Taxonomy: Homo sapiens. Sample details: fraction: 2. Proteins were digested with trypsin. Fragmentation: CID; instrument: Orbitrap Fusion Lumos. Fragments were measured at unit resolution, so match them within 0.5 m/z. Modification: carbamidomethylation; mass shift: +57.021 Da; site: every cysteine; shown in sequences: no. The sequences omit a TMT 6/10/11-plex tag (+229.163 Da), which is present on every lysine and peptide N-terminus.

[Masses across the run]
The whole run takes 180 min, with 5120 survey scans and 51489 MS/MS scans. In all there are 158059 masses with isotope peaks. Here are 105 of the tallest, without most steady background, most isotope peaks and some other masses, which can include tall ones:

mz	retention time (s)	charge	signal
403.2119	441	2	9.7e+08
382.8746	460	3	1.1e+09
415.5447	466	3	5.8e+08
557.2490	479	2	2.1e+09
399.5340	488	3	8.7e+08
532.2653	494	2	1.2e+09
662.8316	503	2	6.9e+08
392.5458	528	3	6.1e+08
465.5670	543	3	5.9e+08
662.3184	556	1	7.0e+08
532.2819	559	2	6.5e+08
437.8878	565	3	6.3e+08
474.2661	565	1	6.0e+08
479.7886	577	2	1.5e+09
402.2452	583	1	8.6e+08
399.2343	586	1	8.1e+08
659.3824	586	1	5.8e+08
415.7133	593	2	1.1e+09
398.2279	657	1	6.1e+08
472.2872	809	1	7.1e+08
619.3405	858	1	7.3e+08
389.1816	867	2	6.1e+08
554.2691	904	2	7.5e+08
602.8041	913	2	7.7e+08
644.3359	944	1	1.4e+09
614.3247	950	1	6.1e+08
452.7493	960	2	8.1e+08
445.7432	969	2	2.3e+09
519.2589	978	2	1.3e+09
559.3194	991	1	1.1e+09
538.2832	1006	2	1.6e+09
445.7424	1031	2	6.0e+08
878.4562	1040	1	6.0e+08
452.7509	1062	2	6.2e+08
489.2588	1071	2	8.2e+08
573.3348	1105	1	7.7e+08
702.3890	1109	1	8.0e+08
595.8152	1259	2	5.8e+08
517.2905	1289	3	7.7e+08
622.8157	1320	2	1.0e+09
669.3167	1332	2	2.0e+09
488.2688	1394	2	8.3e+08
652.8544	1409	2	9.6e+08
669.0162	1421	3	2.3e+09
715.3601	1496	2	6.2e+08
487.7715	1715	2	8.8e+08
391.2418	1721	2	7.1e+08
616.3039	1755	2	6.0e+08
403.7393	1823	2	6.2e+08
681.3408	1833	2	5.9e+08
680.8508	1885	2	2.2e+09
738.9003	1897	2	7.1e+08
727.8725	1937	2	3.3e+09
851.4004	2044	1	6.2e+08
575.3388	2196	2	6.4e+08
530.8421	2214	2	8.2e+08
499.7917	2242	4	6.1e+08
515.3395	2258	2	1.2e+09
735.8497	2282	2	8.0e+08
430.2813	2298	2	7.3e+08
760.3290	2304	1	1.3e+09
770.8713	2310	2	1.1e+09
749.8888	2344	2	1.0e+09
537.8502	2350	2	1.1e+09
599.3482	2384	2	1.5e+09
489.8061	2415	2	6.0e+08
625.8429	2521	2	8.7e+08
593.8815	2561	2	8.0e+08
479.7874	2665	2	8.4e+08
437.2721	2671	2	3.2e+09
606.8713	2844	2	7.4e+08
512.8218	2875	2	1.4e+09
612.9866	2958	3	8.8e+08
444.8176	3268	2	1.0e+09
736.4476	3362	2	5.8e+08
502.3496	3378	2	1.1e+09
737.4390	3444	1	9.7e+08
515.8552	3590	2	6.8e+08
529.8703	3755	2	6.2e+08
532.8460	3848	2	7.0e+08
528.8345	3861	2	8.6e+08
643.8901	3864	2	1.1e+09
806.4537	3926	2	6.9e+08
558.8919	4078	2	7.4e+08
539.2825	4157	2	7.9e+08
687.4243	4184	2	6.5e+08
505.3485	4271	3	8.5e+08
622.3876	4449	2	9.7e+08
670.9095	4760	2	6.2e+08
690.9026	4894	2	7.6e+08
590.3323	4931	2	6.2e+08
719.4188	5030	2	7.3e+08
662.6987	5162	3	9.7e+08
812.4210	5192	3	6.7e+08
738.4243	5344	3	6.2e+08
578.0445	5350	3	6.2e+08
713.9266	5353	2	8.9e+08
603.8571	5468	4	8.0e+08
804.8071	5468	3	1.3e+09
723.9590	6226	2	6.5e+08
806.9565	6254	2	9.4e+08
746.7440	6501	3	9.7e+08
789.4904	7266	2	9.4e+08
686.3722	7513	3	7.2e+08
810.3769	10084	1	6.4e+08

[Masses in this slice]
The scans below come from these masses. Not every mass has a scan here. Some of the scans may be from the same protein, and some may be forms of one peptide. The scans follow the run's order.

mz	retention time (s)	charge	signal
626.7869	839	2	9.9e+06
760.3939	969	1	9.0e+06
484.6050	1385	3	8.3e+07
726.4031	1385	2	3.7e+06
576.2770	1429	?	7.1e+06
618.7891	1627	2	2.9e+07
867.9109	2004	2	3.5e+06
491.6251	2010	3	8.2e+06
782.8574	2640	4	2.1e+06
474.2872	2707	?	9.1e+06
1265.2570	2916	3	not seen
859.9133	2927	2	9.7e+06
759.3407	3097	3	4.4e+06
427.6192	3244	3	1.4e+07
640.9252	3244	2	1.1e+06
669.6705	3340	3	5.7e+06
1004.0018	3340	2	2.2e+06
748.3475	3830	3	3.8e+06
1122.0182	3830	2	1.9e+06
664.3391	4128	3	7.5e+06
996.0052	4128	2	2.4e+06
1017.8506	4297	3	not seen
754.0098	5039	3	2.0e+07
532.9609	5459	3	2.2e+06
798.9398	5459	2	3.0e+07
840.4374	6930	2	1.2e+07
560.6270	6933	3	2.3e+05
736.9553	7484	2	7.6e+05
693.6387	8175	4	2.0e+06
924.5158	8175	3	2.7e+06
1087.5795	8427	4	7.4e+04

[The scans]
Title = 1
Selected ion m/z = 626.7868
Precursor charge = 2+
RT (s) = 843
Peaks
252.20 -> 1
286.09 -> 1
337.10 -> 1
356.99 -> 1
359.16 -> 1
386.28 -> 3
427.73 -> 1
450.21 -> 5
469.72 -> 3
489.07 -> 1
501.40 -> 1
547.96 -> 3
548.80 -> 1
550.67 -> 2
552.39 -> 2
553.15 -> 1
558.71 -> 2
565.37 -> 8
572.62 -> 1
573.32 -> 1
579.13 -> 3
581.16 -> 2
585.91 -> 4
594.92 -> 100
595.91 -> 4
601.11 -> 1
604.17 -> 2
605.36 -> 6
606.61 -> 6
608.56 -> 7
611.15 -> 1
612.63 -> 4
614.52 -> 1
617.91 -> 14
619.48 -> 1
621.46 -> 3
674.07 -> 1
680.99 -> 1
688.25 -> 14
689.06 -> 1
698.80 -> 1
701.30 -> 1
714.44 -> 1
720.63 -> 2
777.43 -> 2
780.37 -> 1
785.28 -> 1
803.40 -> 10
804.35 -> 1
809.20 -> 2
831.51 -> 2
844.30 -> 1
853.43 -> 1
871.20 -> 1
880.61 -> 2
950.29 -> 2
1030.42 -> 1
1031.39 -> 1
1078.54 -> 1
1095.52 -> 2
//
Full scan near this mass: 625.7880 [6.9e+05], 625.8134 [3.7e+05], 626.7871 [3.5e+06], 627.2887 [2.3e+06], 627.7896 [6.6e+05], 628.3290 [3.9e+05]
Peak assignments: y3 +M[+15.9949]QR at 450.21, y4 +D at 565.37, b4 at 688.25, b5 +D at 803.40, b6 +M[+15.9949] at 950.29, prec-H2O++ at 617.91, b4 isotope at 689.06, b5 isotope at 804.35
Best hit: DVEDDM[+15.9949]QR
Confidence in the match: confident, 99%
Protein: N-alpha-acetyltransferase 35, NatC auxiliary subunit (NAA35, Q5VZE5)

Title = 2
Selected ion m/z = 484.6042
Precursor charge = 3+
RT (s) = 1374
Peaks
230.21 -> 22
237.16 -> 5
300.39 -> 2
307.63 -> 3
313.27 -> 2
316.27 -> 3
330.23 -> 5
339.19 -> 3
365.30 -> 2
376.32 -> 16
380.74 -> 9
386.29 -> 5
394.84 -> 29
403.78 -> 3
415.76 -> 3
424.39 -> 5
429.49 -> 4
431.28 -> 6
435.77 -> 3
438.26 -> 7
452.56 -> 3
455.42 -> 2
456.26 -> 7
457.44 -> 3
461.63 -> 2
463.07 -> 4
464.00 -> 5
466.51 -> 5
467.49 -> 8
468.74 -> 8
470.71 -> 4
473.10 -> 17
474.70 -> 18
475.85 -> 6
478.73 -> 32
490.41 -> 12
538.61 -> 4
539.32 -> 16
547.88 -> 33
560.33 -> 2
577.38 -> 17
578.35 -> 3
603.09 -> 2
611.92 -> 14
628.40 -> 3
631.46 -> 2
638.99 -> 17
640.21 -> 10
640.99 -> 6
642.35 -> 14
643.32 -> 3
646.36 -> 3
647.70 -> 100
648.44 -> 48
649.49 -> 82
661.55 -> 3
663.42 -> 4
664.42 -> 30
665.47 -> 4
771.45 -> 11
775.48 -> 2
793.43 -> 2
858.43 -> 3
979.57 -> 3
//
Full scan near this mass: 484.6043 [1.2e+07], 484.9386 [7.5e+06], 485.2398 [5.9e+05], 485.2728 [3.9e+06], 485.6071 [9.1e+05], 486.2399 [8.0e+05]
Peak assignments: y1 +K at 376.32, y3 +SN at 577.38, y4 +S at 664.42, y5 +E at 793.43, y6 +W at 979.57, b3++ +SRW at 330.23, b4++ +E at 394.84, b5++ +S at 438.26, y5-H2O at 775.48, b2-NH3 at 456.26, b3-NH3 at 642.35, b4-NH3 at 771.45, a3 at 631.46, y2 or y6++ at 490.41, prec-H2O+++ at 478.73, y3 isotope at 578.35, b3-NH3 isotope at 643.32, y4 isotope at 665.47
Best hit: SRWESSNK
Confidence in the match: confident, 99%
Protein: Alpha-taxilin (TXLNA, P40222)

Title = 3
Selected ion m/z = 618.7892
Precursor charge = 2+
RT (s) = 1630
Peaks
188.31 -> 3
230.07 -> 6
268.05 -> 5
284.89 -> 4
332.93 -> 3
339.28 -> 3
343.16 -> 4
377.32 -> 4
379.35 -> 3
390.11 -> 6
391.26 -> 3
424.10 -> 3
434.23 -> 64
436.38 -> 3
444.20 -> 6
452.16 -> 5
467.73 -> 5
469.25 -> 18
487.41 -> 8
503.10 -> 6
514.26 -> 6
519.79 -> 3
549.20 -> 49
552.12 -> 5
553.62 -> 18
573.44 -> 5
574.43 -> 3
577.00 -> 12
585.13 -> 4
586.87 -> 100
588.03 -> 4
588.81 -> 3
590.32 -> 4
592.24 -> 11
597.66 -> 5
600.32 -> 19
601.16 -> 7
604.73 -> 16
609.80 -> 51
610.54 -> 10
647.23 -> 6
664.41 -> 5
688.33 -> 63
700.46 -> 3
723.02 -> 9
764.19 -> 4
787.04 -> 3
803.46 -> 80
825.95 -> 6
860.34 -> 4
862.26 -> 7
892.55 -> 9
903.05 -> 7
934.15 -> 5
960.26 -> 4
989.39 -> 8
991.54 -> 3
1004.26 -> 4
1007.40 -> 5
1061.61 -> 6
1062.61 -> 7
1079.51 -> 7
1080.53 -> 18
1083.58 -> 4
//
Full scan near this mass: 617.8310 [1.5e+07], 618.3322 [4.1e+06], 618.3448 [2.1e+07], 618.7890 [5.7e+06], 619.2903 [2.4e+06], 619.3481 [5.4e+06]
Relative to scan 1, the neutral mass is about 16.00 Da lighter. Shared peaks include scan 1's b4 and b5. Moved by the same mass: that scan's y3 to 434.23, y4 to 549.20.
Peak assignments: y3 +MQR at 434.23, y4 +D at 549.20, y5 +D at 664.41, y7 +VE at 892.55, b2 +DV at 444.20, b3 +E at 573.44, b4 +D at 688.33, b5 +D at 803.46, b7 +MQ at 1062.61, y5-NH3 at 647.23, prec-H2O++ at 609.80
Best hit: DVEDDMQR
Confidence in the match: confident, 99%
Protein: N-alpha-acetyltransferase 35, NatC auxiliary subunit (NAA35, Q5VZE5)

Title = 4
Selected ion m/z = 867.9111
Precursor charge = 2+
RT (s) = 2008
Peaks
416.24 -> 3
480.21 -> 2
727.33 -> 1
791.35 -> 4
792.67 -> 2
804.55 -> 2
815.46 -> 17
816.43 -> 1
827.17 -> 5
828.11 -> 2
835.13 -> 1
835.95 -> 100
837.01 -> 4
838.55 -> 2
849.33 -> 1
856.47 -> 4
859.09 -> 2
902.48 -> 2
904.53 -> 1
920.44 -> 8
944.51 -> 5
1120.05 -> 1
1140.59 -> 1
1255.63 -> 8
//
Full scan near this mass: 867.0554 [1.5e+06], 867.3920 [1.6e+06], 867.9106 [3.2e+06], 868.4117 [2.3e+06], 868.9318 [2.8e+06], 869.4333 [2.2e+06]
Peak assignments: y4 at 480.21, y7 +PVD at 791.35, y8 +E at 920.44, b5 at 815.46, b6 +E at 944.51, b8 +PV at 1140.59, b9 +D at 1255.63, prec-H2O++ at 859.09, b5 isotope at 816.43
Best hit: ENINDEPVDM[+15.9949]SAR
Confidence in the match: fairly confident, 90%
Protein: Transcriptional repressor p66-beta (GATAD2B, Q8WXI9)

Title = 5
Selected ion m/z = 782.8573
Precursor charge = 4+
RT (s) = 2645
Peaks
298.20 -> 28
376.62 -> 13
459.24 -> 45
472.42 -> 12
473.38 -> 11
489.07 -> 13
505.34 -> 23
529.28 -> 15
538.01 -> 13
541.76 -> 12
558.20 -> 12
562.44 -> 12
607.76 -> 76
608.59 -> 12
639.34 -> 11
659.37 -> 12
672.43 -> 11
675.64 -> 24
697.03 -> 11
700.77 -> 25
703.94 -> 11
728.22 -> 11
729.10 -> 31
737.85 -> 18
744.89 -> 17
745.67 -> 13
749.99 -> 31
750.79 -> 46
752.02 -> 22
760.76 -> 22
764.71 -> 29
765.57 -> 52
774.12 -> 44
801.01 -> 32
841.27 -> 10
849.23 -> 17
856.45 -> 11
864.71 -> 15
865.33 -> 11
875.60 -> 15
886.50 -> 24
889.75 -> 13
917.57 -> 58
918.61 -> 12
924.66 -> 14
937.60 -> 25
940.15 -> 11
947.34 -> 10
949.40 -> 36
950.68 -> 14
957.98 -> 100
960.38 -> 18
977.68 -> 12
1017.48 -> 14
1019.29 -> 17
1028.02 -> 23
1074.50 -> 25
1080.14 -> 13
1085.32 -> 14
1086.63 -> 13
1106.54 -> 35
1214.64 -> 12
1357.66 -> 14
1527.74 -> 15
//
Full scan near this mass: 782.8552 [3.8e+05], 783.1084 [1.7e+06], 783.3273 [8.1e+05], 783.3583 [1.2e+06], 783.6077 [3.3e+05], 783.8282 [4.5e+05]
Peak assignments: y2 +EK at 505.34, y6 at 917.57, y6++ at 459.24, y9 +PAE at 1214.64, y9++ at 607.76, y10++ +E at 672.43, y15++ at 886.50, y18++ +PGE at 1028.02, y20++ +GG at 1085.32, b6 at 960.38, b7 +G at 1017.48, b8 +G at 1074.50, b11 +PGE at 1357.66, b13++ +DG at 765.57, b15++ +AQ at 865.33, b17++ +GE at 957.98, b20++ +PAE at 1106.54, y6 isotope at 918.61
Best hit: CVDNNQGGPGEDGAQGEPAEPEDAEK
Confidence in the match: confident, 99%
Protein: Alpha-taxilin (TXLNA, P40222)

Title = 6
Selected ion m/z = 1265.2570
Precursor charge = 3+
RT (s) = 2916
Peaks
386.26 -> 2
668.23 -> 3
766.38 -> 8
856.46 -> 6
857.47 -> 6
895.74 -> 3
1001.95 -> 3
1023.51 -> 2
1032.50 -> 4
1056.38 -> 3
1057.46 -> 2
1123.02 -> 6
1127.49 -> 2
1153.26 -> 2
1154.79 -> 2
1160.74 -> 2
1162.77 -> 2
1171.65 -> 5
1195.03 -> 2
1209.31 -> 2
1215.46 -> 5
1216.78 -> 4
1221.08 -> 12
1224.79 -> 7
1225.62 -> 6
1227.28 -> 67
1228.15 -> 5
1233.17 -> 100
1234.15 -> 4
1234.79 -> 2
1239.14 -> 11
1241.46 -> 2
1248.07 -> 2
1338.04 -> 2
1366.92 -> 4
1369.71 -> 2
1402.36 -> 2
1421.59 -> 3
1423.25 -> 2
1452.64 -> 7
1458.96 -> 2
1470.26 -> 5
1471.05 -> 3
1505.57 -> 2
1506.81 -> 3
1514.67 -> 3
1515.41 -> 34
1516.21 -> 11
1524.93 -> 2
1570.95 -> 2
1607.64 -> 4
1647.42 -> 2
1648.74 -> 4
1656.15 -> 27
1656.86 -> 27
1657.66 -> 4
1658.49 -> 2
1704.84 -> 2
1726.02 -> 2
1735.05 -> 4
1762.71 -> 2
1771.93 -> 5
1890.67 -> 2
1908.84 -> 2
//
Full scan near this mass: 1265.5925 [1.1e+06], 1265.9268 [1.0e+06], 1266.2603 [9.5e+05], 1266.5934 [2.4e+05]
Peak assignments: y9 at 856.46, y11 +AE at 1056.38, y15 at 1452.64, y23++ at 1160.74, y25++ +GA at 1224.79, y31++ at 1514.67, y34++ +PGQ at 1656.15, b5 at 766.38, b25++ at 1369.71, y18-H2O at 1704.84, b2-H3PO4 at 386.26, b16-H3PO4++ at 895.74, b21-H3PO4++ at 1123.02, y11 isotope at 1057.46
Best hit: SS[+79.9663]PGQPEAGPEGAQERPSQAAPAVEAEGPGSSQAPR
Confidence in the match: leaning, 75%
Runners-up: S[+79.9663]SPGQPEAGPEGAQERPSQAAPAVEAEGPGSSQAPR - doubtful, 15%
Protein: Alpha-taxilin (TXLNA, P40222)

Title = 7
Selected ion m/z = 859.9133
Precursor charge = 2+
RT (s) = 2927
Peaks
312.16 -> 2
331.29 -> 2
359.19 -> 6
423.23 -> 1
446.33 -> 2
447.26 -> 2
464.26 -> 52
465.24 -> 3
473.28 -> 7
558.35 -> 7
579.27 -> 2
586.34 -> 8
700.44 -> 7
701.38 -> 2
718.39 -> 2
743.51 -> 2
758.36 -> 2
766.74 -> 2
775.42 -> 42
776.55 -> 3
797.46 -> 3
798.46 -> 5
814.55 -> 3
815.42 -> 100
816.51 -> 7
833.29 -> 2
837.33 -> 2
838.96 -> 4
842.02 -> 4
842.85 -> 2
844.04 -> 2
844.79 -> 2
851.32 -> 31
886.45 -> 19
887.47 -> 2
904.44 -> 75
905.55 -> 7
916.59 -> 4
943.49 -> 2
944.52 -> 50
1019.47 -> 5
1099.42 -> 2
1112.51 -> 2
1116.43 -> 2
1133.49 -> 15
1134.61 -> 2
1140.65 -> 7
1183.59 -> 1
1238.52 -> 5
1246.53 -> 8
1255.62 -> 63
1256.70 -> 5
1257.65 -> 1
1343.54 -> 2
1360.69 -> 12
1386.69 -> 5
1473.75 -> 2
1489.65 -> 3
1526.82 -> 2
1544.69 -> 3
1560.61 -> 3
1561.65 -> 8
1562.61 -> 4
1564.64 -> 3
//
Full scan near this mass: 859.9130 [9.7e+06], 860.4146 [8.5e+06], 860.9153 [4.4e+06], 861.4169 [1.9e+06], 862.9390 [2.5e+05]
Against scan 4, the neutral mass is about 16.00 Da lighter. Shared peaks include that scan's b5, b6, b8 and b9. Moved by the same mass: scan 4's y4 to 464.26, y7 to 775.42, y8 to 904.44.
Peak assignments: y4 at 464.26, y5 +D at 579.27, y7 +PV at 775.42, y8 +E at 904.44, y9 +D at 1019.47, y10 +N at 1133.49, y11 +I at 1246.53, y12 +N at 1360.69, b1 +E at 359.19, b2 +N at 473.28, b3 +I at 586.34, b4 +N at 700.44, b5 +D at 815.42, b6 +E at 944.52, b8 +PV at 1140.65, b9 +D at 1255.62, b10 +M at 1386.69, b11 +S at 1473.75, b12 +A at 1544.69, y7-NH3 at 758.36, y8-H2O at 886.45, b5-H2O at 797.46, b5-NH3 at 798.46, b9-NH3 at 1238.52, a1 at 331.29, a3 at 558.35, prec-H2O++ at 851.32, y4 isotope at 465.24, b4 isotope at 701.38, y7 isotope at 776.55, b5 isotope at 816.51, y8 isotope at 905.55, y10 isotope at 1134.61, b9 isotope at 1256.70
Best hit: ENINDEPVDMSAR
Confidence in the match: confident, 99%
Protein: Transcriptional repressor p66-beta (GATAD2B, Q8WXI9)

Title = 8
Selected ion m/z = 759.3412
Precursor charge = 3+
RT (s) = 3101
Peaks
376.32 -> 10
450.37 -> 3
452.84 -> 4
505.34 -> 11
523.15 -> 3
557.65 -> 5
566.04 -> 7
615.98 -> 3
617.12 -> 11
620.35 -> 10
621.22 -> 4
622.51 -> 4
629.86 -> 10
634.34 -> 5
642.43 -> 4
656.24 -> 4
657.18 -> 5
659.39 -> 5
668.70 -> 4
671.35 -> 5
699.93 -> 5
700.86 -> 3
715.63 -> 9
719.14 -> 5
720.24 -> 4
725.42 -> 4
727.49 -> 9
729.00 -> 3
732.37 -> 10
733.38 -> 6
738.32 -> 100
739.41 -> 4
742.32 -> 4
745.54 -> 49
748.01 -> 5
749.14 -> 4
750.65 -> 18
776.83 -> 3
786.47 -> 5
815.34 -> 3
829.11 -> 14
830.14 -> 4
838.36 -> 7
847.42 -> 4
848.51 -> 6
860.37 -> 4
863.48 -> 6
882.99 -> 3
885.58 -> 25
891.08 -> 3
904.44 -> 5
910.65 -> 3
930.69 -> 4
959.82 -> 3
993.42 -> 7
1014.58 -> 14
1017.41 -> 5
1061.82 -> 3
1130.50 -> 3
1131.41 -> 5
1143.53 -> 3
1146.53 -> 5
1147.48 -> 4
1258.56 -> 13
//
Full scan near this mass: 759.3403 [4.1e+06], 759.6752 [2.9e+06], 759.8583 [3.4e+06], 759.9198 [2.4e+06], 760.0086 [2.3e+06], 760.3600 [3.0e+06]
Peak assignments: y8 at 993.42, y9 +H at 1130.50, y9++ at 566.04, y12++ +GLE at 715.63, b2 +DC at 505.34, b3 +D at 620.35, b5 +VQ at 847.42, b6 +G at 904.44, b7 +L at 1017.41, b8 +E at 1146.53, b9++ +H at 642.43, b10++ +D at 699.93, y14++ or b12-H2O++ at 829.11, b3 isotope at 621.22
Best hit: DCDVQGLEHDM[+15.9949]EEINAR
Confidence in the match: confident, 99%
Protein: Microtubule-actin cross-linking factor 1, isoforms 1/2/3/4/5 (MACF1, Q9UPN3)

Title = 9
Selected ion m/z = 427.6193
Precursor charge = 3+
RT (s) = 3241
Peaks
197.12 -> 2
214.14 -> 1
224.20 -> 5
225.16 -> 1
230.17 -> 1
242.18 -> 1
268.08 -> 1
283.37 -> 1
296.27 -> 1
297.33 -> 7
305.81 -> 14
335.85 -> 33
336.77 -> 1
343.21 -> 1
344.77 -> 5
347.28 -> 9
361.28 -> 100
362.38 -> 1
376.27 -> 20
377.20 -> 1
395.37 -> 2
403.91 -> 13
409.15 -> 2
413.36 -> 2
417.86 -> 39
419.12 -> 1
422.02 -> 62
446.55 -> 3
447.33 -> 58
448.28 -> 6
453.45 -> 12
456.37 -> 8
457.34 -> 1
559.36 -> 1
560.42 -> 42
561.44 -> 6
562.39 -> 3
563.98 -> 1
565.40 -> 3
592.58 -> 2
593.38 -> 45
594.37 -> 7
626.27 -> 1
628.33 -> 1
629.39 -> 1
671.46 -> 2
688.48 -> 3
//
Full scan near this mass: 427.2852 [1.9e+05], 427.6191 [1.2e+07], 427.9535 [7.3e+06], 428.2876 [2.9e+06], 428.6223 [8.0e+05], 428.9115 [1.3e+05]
Peak assignments: y1 +K at 376.27, y2 +A at 447.33, y2++ at 224.20, y3 +L at 560.42, y4 +Q at 688.48, y4++ at 344.77, y5++ +H at 413.36, b2 +II at 456.37, b3 +H at 593.38, b3++ at 297.33, b4++ +Q at 361.28, b5++ +L at 417.86, b6++ +A at 453.45, a3 at 565.40, prec-H2O+++ at 422.02, y1 isotope at 377.20, y2 isotope at 448.28, b2 isotope at 457.34, y3 isotope at 561.44, b3 isotope at 594.37
Best hit: IIHQLAK
Confidence in the match: fairly confident, 95%
Protein: Importin subunit alpha-4 (KPNA3, O00505) (or a close relative)

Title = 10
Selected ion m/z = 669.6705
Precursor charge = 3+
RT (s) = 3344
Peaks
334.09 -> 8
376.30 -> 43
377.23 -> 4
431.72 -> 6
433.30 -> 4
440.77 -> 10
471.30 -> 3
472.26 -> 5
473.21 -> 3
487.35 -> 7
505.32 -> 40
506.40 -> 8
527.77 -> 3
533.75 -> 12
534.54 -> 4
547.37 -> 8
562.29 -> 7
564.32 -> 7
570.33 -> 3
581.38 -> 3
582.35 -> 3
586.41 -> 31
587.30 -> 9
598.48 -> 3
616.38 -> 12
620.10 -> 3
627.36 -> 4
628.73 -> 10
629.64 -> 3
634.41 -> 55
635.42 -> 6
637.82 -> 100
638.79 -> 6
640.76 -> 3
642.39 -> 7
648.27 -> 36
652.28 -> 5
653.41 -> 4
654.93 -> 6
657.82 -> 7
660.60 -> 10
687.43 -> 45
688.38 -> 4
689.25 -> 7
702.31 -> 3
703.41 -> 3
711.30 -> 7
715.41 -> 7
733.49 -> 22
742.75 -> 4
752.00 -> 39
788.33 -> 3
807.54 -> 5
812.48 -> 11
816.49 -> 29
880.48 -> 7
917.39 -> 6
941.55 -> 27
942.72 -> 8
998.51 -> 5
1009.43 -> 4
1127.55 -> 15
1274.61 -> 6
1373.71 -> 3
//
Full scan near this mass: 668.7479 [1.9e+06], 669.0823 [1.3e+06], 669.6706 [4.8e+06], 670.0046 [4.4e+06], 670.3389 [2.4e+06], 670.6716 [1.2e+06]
Peak assignments: y1 +K at 376.30, y2 +E at 505.32, y3 +E at 634.41, y4 +V at 733.49, y5 +M[+15.9949] at 880.48, y5++ at 440.77, y7++ +GE at 533.75, y8++ +E at 598.48, y10++ +PE at 711.30, b2 +EL at 472.26, b3 +N at 586.41, b5 +PE at 812.48, b6 +E at 941.55, b6++ at 471.30, b7 +G at 998.51, b8 +E at 1127.55, b8++ at 564.32, b9 +M[+15.9949] at 1274.61, b9++ at 637.82, b10 +V at 1373.71, b10++ at 687.43, b11++ +E at 752.00, y2-H2O at 487.35, y3-H2O at 616.38, y4-H2O at 715.41, b9-H2O++ at 628.73, y1 isotope at 377.23, y2 isotope at 506.40, b3 isotope at 587.30, y3 isotope at 635.42, b6 isotope at 942.72
Best hit: ELNPEEGEM[+15.9949]VEEK
Confidence in the match: confident, 99%
Protein: Microtubule-actin cross-linking factor 1, isoforms 1/2/3/4/5 (MACF1, Q9UPN3)

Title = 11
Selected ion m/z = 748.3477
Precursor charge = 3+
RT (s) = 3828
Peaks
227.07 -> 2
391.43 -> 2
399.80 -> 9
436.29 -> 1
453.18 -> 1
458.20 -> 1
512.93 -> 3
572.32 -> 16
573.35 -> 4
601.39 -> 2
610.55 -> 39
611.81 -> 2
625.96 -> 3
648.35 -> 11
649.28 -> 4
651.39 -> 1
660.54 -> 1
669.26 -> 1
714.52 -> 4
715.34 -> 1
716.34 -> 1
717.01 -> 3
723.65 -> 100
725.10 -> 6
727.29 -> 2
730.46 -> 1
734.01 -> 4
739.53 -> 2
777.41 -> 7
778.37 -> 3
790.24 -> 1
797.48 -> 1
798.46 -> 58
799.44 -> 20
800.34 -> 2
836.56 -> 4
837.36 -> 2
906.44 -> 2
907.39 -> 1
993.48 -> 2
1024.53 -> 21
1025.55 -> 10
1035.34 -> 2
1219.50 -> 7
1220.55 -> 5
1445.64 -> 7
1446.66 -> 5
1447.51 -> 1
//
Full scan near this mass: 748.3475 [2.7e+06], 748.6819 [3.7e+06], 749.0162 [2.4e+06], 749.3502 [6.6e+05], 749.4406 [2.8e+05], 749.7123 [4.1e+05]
Peak assignments: y4 at 436.29, y6 +PD at 648.35, y7 +E at 777.41, y8 +E at 906.44, y9 +S at 993.48, y11 +PE at 1219.50, y11++ at 610.55, y13 +PE at 1445.64, y13++ at 723.65, y15++ +PE at 836.56, b3 +DLN at 572.32, b5++ +PE at 399.80, b7 +PE at 1024.53, b7++ at 512.93, b9++ +PE at 625.96, b11++ +SE at 734.01, b17++ at 1035.34, y13-H2O++ at 714.52, b11-H2O++ at 725.10, b5 or b12++ at 798.46, b3 isotope at 573.35, y6 isotope at 649.28, y7 isotope at 778.37, y8 isotope at 907.39, b7 isotope at 1025.55, y11 isotope at 1220.55, y13 isotope at 1446.66
Best hit: DLNPEPEPESEEPDGGFR
Confidence in the match: confident, 99%
Protein: Protein phosphatase 1 regulatory subunit 12C (PPP1R12C, Q9BZL4)

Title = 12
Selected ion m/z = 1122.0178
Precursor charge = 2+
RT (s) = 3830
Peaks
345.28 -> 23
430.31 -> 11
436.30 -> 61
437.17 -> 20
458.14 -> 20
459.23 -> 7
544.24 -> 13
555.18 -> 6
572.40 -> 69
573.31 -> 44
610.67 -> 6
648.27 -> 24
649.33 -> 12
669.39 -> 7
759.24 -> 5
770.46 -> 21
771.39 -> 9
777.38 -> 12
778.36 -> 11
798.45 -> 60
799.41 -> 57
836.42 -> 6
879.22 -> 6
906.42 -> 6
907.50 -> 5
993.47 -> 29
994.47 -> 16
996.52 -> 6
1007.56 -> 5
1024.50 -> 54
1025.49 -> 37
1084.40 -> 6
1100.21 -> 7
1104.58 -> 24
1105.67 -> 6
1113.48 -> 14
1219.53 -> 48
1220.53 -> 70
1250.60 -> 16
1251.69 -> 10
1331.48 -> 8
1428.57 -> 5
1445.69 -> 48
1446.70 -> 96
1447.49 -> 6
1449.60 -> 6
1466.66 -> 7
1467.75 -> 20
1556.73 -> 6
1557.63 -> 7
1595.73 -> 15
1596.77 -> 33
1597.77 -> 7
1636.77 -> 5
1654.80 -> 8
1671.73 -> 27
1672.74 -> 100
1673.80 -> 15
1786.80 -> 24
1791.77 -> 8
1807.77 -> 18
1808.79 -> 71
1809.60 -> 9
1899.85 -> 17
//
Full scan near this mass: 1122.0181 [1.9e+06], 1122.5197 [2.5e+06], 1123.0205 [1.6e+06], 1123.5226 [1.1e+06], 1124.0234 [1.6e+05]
Same neutral mass as scan 11, in a different charge state and at about the same time. Shared peaks include that scan's y4, y6, y7, y8, y9, y11, y13 and y15++.
Peak assignments: y4 at 436.30, y6 +PD at 648.27, y7 +E at 777.38, y8 +E at 906.42, y9 +S at 993.47, y11 +PE at 1219.53, y13 +PE at 1445.69, y15 +PE at 1671.73, y15++ at 836.42, b1 +D at 345.28, b2 +L at 458.14, b3 +N at 572.40, b4 +P at 669.39, b5 +E at 798.45, b7 +PE at 1024.50, b9 +PE at 1250.60, b11 +SE at 1466.66, b12 +E at 1595.73, b14 +PD at 1807.77, y7-H2O at 759.24, y12-NH3 at 1331.48, y13-NH3 at 1428.57, y14-H2O at 1556.73, y14-NH3 at 1557.63, y15-NH3 at 1654.80, b3-NH3 at 555.18, b7-NH3 at 1007.56, b8-NH3 at 1104.58, b11-NH3 at 1449.60, a2 at 430.31, a3 at 544.24, a5 at 770.46, a7 at 996.52, y4 isotope at 437.17, b2 isotope at 459.23, y6 isotope at 649.33, y9 isotope at 994.47, b7 isotope at 1025.49, b8-NH3 isotope at 1105.67, b9 isotope at 1251.69
Best hit: DLNPEPEPESEEPDGGFR
Confidence in the match: confident, 99%
Protein: Protein phosphatase 1 regulatory subunit 12C (PPP1R12C, Q9BZL4)

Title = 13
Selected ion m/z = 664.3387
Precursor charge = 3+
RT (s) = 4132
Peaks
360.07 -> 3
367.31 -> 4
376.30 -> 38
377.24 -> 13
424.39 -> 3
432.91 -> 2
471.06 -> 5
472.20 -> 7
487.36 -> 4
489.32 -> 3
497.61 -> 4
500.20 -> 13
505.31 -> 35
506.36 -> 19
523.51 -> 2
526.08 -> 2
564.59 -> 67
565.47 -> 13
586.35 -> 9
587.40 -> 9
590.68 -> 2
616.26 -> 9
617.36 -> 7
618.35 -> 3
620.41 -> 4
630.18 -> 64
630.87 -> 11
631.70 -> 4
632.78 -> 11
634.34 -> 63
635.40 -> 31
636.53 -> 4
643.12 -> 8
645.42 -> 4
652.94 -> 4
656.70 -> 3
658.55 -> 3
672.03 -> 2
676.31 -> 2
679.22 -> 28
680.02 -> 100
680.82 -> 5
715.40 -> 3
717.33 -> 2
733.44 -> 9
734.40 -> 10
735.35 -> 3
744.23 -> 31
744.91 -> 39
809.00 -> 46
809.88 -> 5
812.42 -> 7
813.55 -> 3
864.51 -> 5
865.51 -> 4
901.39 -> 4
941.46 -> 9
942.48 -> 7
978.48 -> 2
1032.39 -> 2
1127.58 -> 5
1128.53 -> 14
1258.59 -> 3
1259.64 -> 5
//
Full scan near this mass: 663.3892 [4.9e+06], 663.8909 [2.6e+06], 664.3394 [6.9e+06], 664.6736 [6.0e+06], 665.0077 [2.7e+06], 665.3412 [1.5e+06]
Compared with scan 10, this peptide measures about 16.00 Da lighter. Recurring here: scan 10's b5, b6, b8, b8++, y1, y2, y3 and y4. Shifted by that mass, divided by the ion's charge: scan 10's b9 to 1258.59, b9++ to 630.18, b10++ to 679.22, b11++ to 744.23, y5 to 864.51.
Peak assignments: y1 +K at 376.30, y2 +E at 505.31, y3 +E at 634.34, y4 +V at 733.44, y4++ at 367.31, y5 +M at 864.51, b2 +EL at 472.20, b3 +N at 586.35, b5 +PE at 812.42, b6 +E at 941.46, b7++ +G at 500.20, b8 +E at 1127.58, b8++ at 564.59, b9 +M at 1258.59, b9++ at 630.18, b10++ +V at 679.22, b11++ +E at 744.23, y2-H2O at 487.36, y3-H2O at 616.26, y4-H2O at 715.40, y1 isotope at 377.24, y3 isotope at 635.40, b5 isotope at 813.55, y5 isotope at 865.51
Best hit: ELNPEEGEMVEEK
Confidence in the match: confident, 99%
Protein: Microtubule-actin cross-linking factor 1, isoforms 1/2/3/4/5 (MACF1, Q9UPN3)

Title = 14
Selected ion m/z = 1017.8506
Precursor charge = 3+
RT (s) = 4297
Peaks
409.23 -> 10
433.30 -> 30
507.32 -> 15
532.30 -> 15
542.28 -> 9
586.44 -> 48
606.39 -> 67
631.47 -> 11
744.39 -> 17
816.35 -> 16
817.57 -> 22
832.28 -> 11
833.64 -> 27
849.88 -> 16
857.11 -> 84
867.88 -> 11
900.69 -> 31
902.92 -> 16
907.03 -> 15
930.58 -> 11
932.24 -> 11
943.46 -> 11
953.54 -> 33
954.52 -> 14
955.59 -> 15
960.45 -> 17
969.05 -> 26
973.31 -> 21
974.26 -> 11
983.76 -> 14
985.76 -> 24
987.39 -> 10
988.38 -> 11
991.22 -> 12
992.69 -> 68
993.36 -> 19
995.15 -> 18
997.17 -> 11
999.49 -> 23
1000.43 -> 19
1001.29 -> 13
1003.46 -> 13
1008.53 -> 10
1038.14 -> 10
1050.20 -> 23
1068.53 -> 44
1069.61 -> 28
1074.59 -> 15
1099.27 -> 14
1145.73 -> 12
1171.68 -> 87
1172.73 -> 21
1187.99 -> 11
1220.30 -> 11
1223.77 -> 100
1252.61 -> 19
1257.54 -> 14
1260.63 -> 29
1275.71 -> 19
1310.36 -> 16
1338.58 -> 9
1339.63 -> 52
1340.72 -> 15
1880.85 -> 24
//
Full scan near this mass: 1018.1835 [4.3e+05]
Peak assignments: y2 +GK at 433.30, y3 +V at 532.30, y4 +V at 631.47, y8 at 960.45, y9 +N at 1074.59, y10 +P at 1171.68, y10++ at 586.44, y13++ +TSQ at 744.39, y15++ +PQ at 857.11, y16++ +S at 900.69, y18++ +PS at 992.69, y19++ +D at 1050.20, y22++ +PSY at 1223.77, b2 +NY at 507.32, b3 +V at 606.39, b6 +PSY at 953.54, b7 +D at 1068.53, b9 +PS at 1252.61, b10 +S at 1339.63, b13++ +PQT at 833.64, b15 +SQ at 1880.85, b22++ at 1260.63, b23++ +V at 1310.36, b24++ +G at 1338.58, y18-H2O++ at 983.76, b14-H2O++ at 867.88, b6 isotope at 954.52, b7 isotope at 1069.61, y10 isotope at 1172.73, b10 isotope at 1340.72
Best hit: NYVPSYDPSSPQTSQPNGSGQVVGK
Confidence in the match: confident, 99%
Protein: Isoform 5 of Nuclear factor 1 B-type (NFIB, O00712-5) (or a close relative)

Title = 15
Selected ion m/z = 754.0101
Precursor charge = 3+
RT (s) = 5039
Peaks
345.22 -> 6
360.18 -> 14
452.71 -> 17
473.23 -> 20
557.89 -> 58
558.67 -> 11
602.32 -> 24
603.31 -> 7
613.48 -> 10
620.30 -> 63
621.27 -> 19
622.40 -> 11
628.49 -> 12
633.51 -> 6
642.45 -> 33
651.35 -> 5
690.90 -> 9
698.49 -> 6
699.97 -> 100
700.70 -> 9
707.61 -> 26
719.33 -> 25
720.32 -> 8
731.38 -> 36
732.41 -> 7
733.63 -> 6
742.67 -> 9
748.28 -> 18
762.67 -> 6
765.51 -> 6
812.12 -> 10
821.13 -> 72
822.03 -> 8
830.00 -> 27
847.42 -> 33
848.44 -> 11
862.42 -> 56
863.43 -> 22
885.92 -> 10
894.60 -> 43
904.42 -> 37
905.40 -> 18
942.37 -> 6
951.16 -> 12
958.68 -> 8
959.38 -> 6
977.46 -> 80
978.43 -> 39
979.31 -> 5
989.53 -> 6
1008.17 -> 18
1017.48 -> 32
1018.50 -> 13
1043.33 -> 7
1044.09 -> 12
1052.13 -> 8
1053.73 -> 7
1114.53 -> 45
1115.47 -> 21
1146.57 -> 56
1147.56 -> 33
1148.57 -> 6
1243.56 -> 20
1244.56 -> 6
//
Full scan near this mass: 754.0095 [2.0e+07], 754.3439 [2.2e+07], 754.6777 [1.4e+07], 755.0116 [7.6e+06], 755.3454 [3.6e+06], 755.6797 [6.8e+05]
Against scan 8, the neutral mass is about 15.99 Da lighter. The peaks in common include scan 8's b3, b5, b6, b7, b8, b9++ and b10++. Moved by the same mass, divided by the ion's charge: scan 8's y8 to 977.46, y9 to 1114.53, y9++ to 557.89, y12++ to 707.61.
Peak assignments: y3 +NAR at 360.18, y4 +I at 473.23, y5 +E at 602.32, y6 +E at 731.38, y7 +M at 862.42, y8 +D at 977.46, y9 +H at 1114.53, y9++ at 557.89, y10 +E at 1243.56, y12++ +GL at 707.61, y14++ +VQ at 821.13, y16++ +CD at 958.68, b1 +D at 345.22, b3 +CD at 620.30, b4 +V at 719.33, b5 +Q at 847.42, b6 +G at 904.42, b7 +L at 1017.48, b8 +E at 1146.57, b9++ +H at 642.45, b10++ +D at 699.97, b11++ +M at 765.51, b12++ +E at 830.00, b13++ +E at 894.60, b14++ +I at 951.16, b15++ +N at 1008.17, b16++ +A at 1043.33, y8-H2O at 959.38, y10-H2O++ at 613.48, y12-H2O++ at 698.49, y14-H2O++ at 812.12, b10-H2O++ at 690.90, a7 at 989.53, prec-H2O+++ at 748.28, y5 isotope at 603.31, b3 isotope at 621.27, b4 isotope at 720.32, y6 isotope at 732.41, b5 isotope at 848.44, y7 isotope at 863.43, b6 isotope at 905.40, y8 isotope at 978.43, b7 isotope at 1018.50, y9 isotope at 1115.47, b8 isotope at 1147.56, y10 isotope at 1244.56
Best hit: DCDVQGLEHDMEEINAR
Confidence in the match: confident, 99%
Protein: Microtubule-actin cross-linking factor 1, isoforms 1/2/3/4/5 (MACF1, Q9UPN3)

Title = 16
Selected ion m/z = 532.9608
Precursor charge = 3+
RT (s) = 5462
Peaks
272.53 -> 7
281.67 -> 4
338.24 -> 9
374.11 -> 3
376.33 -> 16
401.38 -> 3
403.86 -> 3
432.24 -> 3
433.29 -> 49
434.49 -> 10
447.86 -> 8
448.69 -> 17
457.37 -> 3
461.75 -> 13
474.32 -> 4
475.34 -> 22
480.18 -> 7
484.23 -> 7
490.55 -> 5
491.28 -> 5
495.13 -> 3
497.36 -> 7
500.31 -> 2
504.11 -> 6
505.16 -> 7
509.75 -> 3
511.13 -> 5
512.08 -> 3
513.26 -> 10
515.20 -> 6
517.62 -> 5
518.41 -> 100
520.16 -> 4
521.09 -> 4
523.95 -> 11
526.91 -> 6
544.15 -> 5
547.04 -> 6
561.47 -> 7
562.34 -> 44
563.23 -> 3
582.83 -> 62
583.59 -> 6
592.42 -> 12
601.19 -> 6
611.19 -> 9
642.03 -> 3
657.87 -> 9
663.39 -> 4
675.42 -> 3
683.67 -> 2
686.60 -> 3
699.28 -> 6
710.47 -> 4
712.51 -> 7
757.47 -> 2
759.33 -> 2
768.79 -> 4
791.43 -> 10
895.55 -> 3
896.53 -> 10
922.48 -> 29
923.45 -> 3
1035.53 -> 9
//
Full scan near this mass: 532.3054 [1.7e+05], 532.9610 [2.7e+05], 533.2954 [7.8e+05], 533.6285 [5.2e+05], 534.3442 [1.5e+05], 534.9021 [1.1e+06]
Peak assignments: y1 +K at 376.33, y2 +G at 433.29, y3 +E at 562.34, y4 +I at 675.42, y4++ at 338.24, y5++ +M at 403.86, b5 at 791.43, b6 +M at 922.48, b6++ at 461.75, b7 +I at 1035.53, b7++ at 518.41, b8++ +E at 582.83, b9++ or y9++ at 611.19, y3 isotope at 563.23, b6 isotope at 923.45
Best hit: FIDGEMIEGK
Confidence in the match: confident, 99%
Protein: Histone-lysine N-methyltransferase SETD7 (SETD7, Q8WTS6)

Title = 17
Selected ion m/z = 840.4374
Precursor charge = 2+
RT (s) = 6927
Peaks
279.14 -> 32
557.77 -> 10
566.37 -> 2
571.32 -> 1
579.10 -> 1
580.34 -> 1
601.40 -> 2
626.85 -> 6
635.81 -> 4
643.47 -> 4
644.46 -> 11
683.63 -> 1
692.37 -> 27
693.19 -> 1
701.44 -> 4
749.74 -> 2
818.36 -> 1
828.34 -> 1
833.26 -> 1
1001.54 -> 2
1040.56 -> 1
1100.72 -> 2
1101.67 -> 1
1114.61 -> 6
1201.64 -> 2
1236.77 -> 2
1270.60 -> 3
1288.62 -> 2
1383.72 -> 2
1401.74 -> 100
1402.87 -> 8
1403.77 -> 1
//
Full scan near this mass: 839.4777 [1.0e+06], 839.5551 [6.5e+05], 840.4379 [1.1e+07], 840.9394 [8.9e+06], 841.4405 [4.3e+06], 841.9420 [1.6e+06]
Peak assignments: y2 +PY at 279.14, y5 +SSL at 566.37, b7 at 1001.54, b8 +I at 1114.61, b9 +S at 1201.64, b10 +S at 1288.62, b11 +L at 1401.74, b10-H2O at 1270.60, b11-H2O at 1383.72, b11 isotope at 1402.87
Best hit: LDLSNNDISSLPY
Confidence in the match: confident, 99%
Protein: Leucine-rich repeat-containing protein 40 (LRRC40, Q9H9A6)

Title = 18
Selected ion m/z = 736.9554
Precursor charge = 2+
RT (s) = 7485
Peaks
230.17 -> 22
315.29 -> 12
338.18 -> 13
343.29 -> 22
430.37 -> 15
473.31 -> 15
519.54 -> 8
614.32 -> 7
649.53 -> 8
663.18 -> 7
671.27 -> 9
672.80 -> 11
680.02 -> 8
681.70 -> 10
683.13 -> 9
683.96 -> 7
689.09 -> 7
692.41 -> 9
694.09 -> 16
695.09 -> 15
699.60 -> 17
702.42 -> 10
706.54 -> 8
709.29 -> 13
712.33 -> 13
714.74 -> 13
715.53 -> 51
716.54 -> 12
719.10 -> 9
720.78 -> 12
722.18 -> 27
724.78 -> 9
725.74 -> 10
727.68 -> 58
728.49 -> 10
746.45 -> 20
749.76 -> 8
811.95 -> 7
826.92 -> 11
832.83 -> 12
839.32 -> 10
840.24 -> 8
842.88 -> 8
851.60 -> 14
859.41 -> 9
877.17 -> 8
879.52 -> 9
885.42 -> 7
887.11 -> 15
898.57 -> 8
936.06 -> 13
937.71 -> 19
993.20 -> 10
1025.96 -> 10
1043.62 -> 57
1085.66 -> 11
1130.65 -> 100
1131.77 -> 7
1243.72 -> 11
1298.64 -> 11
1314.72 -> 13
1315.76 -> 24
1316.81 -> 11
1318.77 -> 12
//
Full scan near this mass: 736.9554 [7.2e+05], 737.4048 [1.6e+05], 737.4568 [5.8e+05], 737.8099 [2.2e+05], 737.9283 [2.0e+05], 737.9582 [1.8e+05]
Peak assignments: y5 at 649.53, y6 +P at 746.45, y9 +PSI at 1043.62, y10 +S at 1130.65, b1 +I at 343.29, b4 +SPS at 614.32, b7 +IPI at 937.71, a1 at 315.29, b2 or y7++ at 430.37, y10 isotope at 1131.77
Best hit: ISPSIPITFLR
Confidence in the match: confident, 99%
Protein: Importin subunit alpha-4 (KPNA3, O00505) (or a close relative)

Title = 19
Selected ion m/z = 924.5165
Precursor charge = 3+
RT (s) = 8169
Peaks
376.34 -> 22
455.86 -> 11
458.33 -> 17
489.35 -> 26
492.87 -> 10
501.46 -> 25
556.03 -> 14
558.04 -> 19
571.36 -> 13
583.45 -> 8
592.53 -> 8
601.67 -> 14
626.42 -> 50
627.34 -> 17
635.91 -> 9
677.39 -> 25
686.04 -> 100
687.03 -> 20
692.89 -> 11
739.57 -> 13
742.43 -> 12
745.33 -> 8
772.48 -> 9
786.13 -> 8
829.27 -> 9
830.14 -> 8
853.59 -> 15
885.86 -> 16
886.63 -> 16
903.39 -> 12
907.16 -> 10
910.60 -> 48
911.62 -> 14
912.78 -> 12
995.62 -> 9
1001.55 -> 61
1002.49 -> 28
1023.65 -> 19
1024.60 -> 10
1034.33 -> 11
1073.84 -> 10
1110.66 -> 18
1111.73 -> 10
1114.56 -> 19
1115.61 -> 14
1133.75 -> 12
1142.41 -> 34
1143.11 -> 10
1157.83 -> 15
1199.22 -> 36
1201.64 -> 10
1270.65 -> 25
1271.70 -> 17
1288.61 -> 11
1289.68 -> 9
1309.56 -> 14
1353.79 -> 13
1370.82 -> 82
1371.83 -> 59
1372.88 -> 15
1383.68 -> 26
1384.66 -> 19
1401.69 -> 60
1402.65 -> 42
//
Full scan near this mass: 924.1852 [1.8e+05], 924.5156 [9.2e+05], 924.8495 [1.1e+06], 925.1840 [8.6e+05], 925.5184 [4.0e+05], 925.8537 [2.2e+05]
Relative to scan 17, the neutral mass is about 1091.67 Da heavier. Shared peaks include that scan's b7, b8, b9, b10 and b11. Moved by the same mass: that scan's y2 to 1370.82 (y10 here).
Peak assignments: y1 +K at 376.34, y2 +L at 489.35, y3 +H at 626.42, y4 +L at 739.57, y5 +N at 853.59, y6 +G at 910.60, y6++ at 455.86, y7 +L at 1023.65, y8 +S at 1110.66, y8++ at 556.03, y10 +PY at 1370.82, y10++ at 686.04, y11++ +L at 742.43, y12++ +S at 786.13, y19++ at 1157.83, b2 +LD at 458.33, b3 +L at 571.36, b5 +SN at 772.48, b7 +ND at 1001.55, b8 +I at 1114.56, b9 +S at 1201.64, b10 +S at 1288.61, b11 +L at 1401.69, b18++ at 1073.84, b19++ +H at 1142.41, y10-NH3 at 1353.79, b10-H2O at 1270.65, b10-H2O++ at 635.91, y3 isotope at 627.34, y6 isotope at 911.62, b7 isotope at 1002.49, y7 isotope at 1024.60, y8 isotope at 1111.73, b8 isotope at 1115.61, b10-H2O isotope at 1271.70, b10 isotope at 1289.68, y10 isotope at 1371.83, b11 isotope at 1402.65
Best hit: LDLSNNDISSLPYSLGNLHLK
Confidence in the match: confident, 99%
Protein: Leucine-rich repeat-containing protein 40 (LRRC40, Q9H9A6)

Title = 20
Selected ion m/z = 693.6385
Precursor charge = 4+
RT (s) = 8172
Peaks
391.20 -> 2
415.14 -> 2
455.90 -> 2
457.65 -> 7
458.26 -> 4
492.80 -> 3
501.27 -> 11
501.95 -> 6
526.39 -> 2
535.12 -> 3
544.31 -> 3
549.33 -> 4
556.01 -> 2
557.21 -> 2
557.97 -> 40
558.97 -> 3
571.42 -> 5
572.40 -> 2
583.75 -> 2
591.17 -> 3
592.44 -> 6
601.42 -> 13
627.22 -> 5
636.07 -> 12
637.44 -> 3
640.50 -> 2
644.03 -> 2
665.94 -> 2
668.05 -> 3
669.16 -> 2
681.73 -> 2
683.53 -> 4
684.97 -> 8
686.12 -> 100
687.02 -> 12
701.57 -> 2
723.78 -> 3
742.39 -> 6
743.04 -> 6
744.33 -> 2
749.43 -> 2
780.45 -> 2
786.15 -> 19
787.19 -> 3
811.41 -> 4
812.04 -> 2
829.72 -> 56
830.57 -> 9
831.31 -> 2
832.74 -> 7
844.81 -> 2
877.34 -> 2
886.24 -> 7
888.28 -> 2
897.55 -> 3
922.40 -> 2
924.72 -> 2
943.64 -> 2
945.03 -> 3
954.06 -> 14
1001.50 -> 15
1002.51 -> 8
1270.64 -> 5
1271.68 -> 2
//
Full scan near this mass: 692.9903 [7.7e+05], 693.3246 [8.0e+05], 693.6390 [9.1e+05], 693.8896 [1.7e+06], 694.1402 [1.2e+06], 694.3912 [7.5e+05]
Same neutral mass as scan 19, in a different charge state and at about the same time. Shared peaks include that scan's b2, b3, b7, y6++, y10++, y11++ and y12++.
Peak assignments: y6++ at 455.90, y9++ +YSL at 637.44, y10++ +P at 686.12, y11++ +L at 742.39, y12++ +S at 786.15, y13++ +S at 829.72, b2 +LD at 458.26, b3 +L at 571.42, b7 at 1001.50, b7++ at 501.27, b8++ +I at 557.97, b9++ +S at 601.42, b11++ +SL at 701.57, b10-H2O at 1270.64, b10-H2O++ at 636.07, b3 isotope at 572.40, b7 isotope at 1002.51, b10-H2O isotope at 1271.68
Best hit: LDLSNNDISSLPYSLGNLHLK
Confidence in the match: confident, 99%
Protein: Leucine-rich repeat-containing protein 40 (LRRC40, Q9H9A6)

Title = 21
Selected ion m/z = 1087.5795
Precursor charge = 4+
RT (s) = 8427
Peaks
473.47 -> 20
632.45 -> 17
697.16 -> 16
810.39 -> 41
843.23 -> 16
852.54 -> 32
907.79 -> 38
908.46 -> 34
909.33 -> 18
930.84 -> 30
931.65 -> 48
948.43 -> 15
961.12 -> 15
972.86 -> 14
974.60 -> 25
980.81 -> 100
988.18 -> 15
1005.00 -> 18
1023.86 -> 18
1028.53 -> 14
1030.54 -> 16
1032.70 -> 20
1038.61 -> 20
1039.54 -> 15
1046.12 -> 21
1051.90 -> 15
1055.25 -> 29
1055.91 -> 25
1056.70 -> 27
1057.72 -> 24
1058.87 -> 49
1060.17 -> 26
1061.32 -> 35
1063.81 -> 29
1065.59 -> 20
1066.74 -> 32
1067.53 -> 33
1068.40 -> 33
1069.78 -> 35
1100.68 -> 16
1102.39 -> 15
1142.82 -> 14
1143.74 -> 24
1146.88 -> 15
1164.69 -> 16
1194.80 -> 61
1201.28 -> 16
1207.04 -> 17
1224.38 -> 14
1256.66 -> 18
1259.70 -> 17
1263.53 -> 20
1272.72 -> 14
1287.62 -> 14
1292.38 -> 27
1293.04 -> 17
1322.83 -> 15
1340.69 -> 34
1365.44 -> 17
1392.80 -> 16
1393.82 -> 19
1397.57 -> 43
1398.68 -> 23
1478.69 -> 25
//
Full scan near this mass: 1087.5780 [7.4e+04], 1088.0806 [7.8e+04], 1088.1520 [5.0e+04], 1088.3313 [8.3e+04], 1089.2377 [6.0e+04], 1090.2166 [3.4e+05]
Peak assignments: y2 +PK at 473.47, y7 at 1259.70, y11++ at 852.54, y13++ +ED at 974.60, y17++ at 1194.80, y20++ +IEV at 1365.44, y22++ +PE at 1478.69, y29+++ at 1340.69, b7++ at 632.45, b8 +E at 1392.80, b8++ at 697.16, b10++ +PE at 810.39, b13++ +IEV at 980.81, b19++ at 1322.83
Best hit: VFFGLLKEPEIEVPLDDEDEEGENEEGKPK
Confidence in the match: fairly confident, 90%
Protein: Transcription initiation factor TFIID subunit 5 (TAF5, Q15542)

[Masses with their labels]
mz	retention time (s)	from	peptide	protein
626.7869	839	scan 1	DVEDDM[+15.9949]QR	NAA35
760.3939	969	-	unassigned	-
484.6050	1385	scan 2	SRWESSNK	TXLNA
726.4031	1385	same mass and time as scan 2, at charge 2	SRWESSNK	TXLNA
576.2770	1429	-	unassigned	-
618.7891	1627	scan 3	DVEDDMQR	NAA35
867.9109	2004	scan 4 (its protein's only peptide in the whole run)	ENINDEPVDM[+15.9949]SAR	GATAD2B (rests on one peptide)
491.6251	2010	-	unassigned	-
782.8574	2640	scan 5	CVDNNQGGPGEDGAQGEPAEPEDAEK	TXLNA
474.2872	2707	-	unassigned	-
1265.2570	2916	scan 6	SS[+79.9663]PGQPEAGPEGAQERPSQAAPAVEAEGPGSSQAPR (site uncertain)	TXLNA
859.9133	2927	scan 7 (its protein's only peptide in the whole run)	ENINDEPVDMSAR	GATAD2B (rests on one peptide)
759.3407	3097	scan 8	DCDVQGLEHDM[+15.9949]EEINAR	MACF1
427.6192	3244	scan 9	IIHQLAK	KPNA3 (or a close relative)
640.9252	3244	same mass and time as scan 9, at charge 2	IIHQLAK	KPNA3 (or a close relative)
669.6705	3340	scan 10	ELNPEEGEM[+15.9949]VEEK	MACF1
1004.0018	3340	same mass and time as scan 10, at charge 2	ELNPEEGEM[+15.9949]VEEK	MACF1
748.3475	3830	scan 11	DLNPEPEPESEEPDGGFR	PPP1R12C
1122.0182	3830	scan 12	DLNPEPEPESEEPDGGFR	PPP1R12C
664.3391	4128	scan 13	ELNPEEGEMVEEK	MACF1
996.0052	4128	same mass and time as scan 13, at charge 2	ELNPEEGEMVEEK	MACF1
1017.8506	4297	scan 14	NYVPSYDPSSPQTSQPNGSGQVVGK	NFIB (or a close relative)
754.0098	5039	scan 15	DCDVQGLEHDMEEINAR	MACF1
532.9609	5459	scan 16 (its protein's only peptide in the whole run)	FIDGEMIEGK	SETD7 (rests on one peptide)
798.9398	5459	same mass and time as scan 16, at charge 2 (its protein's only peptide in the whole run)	FIDGEMIEGK	SETD7 (rests on one peptide)
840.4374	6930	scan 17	LDLSNNDISSLPY	LRRC40
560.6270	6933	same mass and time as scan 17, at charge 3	LDLSNNDISSLPY	LRRC40
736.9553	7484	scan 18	ISPSIPITFLR	KPNA3 (or a close relative)
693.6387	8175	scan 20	LDLSNNDISSLPYSLGNLHLK	LRRC40
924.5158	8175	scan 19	LDLSNNDISSLPYSLGNLHLK	LRRC40
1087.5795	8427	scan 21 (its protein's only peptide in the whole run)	VFFGLLKEPEIEVPLDDEDEEGENEEGKPK	TAF5 (rests on one peptide)

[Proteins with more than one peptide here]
- Scans 2, 5 and 6: 3 peptides of Alpha-taxilin (TXLNA, P40222). These scans cover residues 18-53, 87-112 and 434-441 of its 546 residues.
- Scans 8, 10, 13 and 15: 2 peptides of Microtubule-actin cross-linking factor 1, isoforms 1/2/3/4/5 (MACF1, Q9UPN3). These scans cover residues 5308-5324 and 5849-5861 of its 7388 residues.
- Scans 9 and 18: 2 peptides of Importin subunit alpha-4 (KPNA3, O00505). These scans cover residues 208-218 and 373-379 of its 521 residues. Each could also come from a close relative.
- Scans 17, 19 and 20: 2 peptides of Leucine-rich repeat-containing protein 40 (LRRC40, Q9H9A6). These scans cover residues 317-337 of its 602 residues.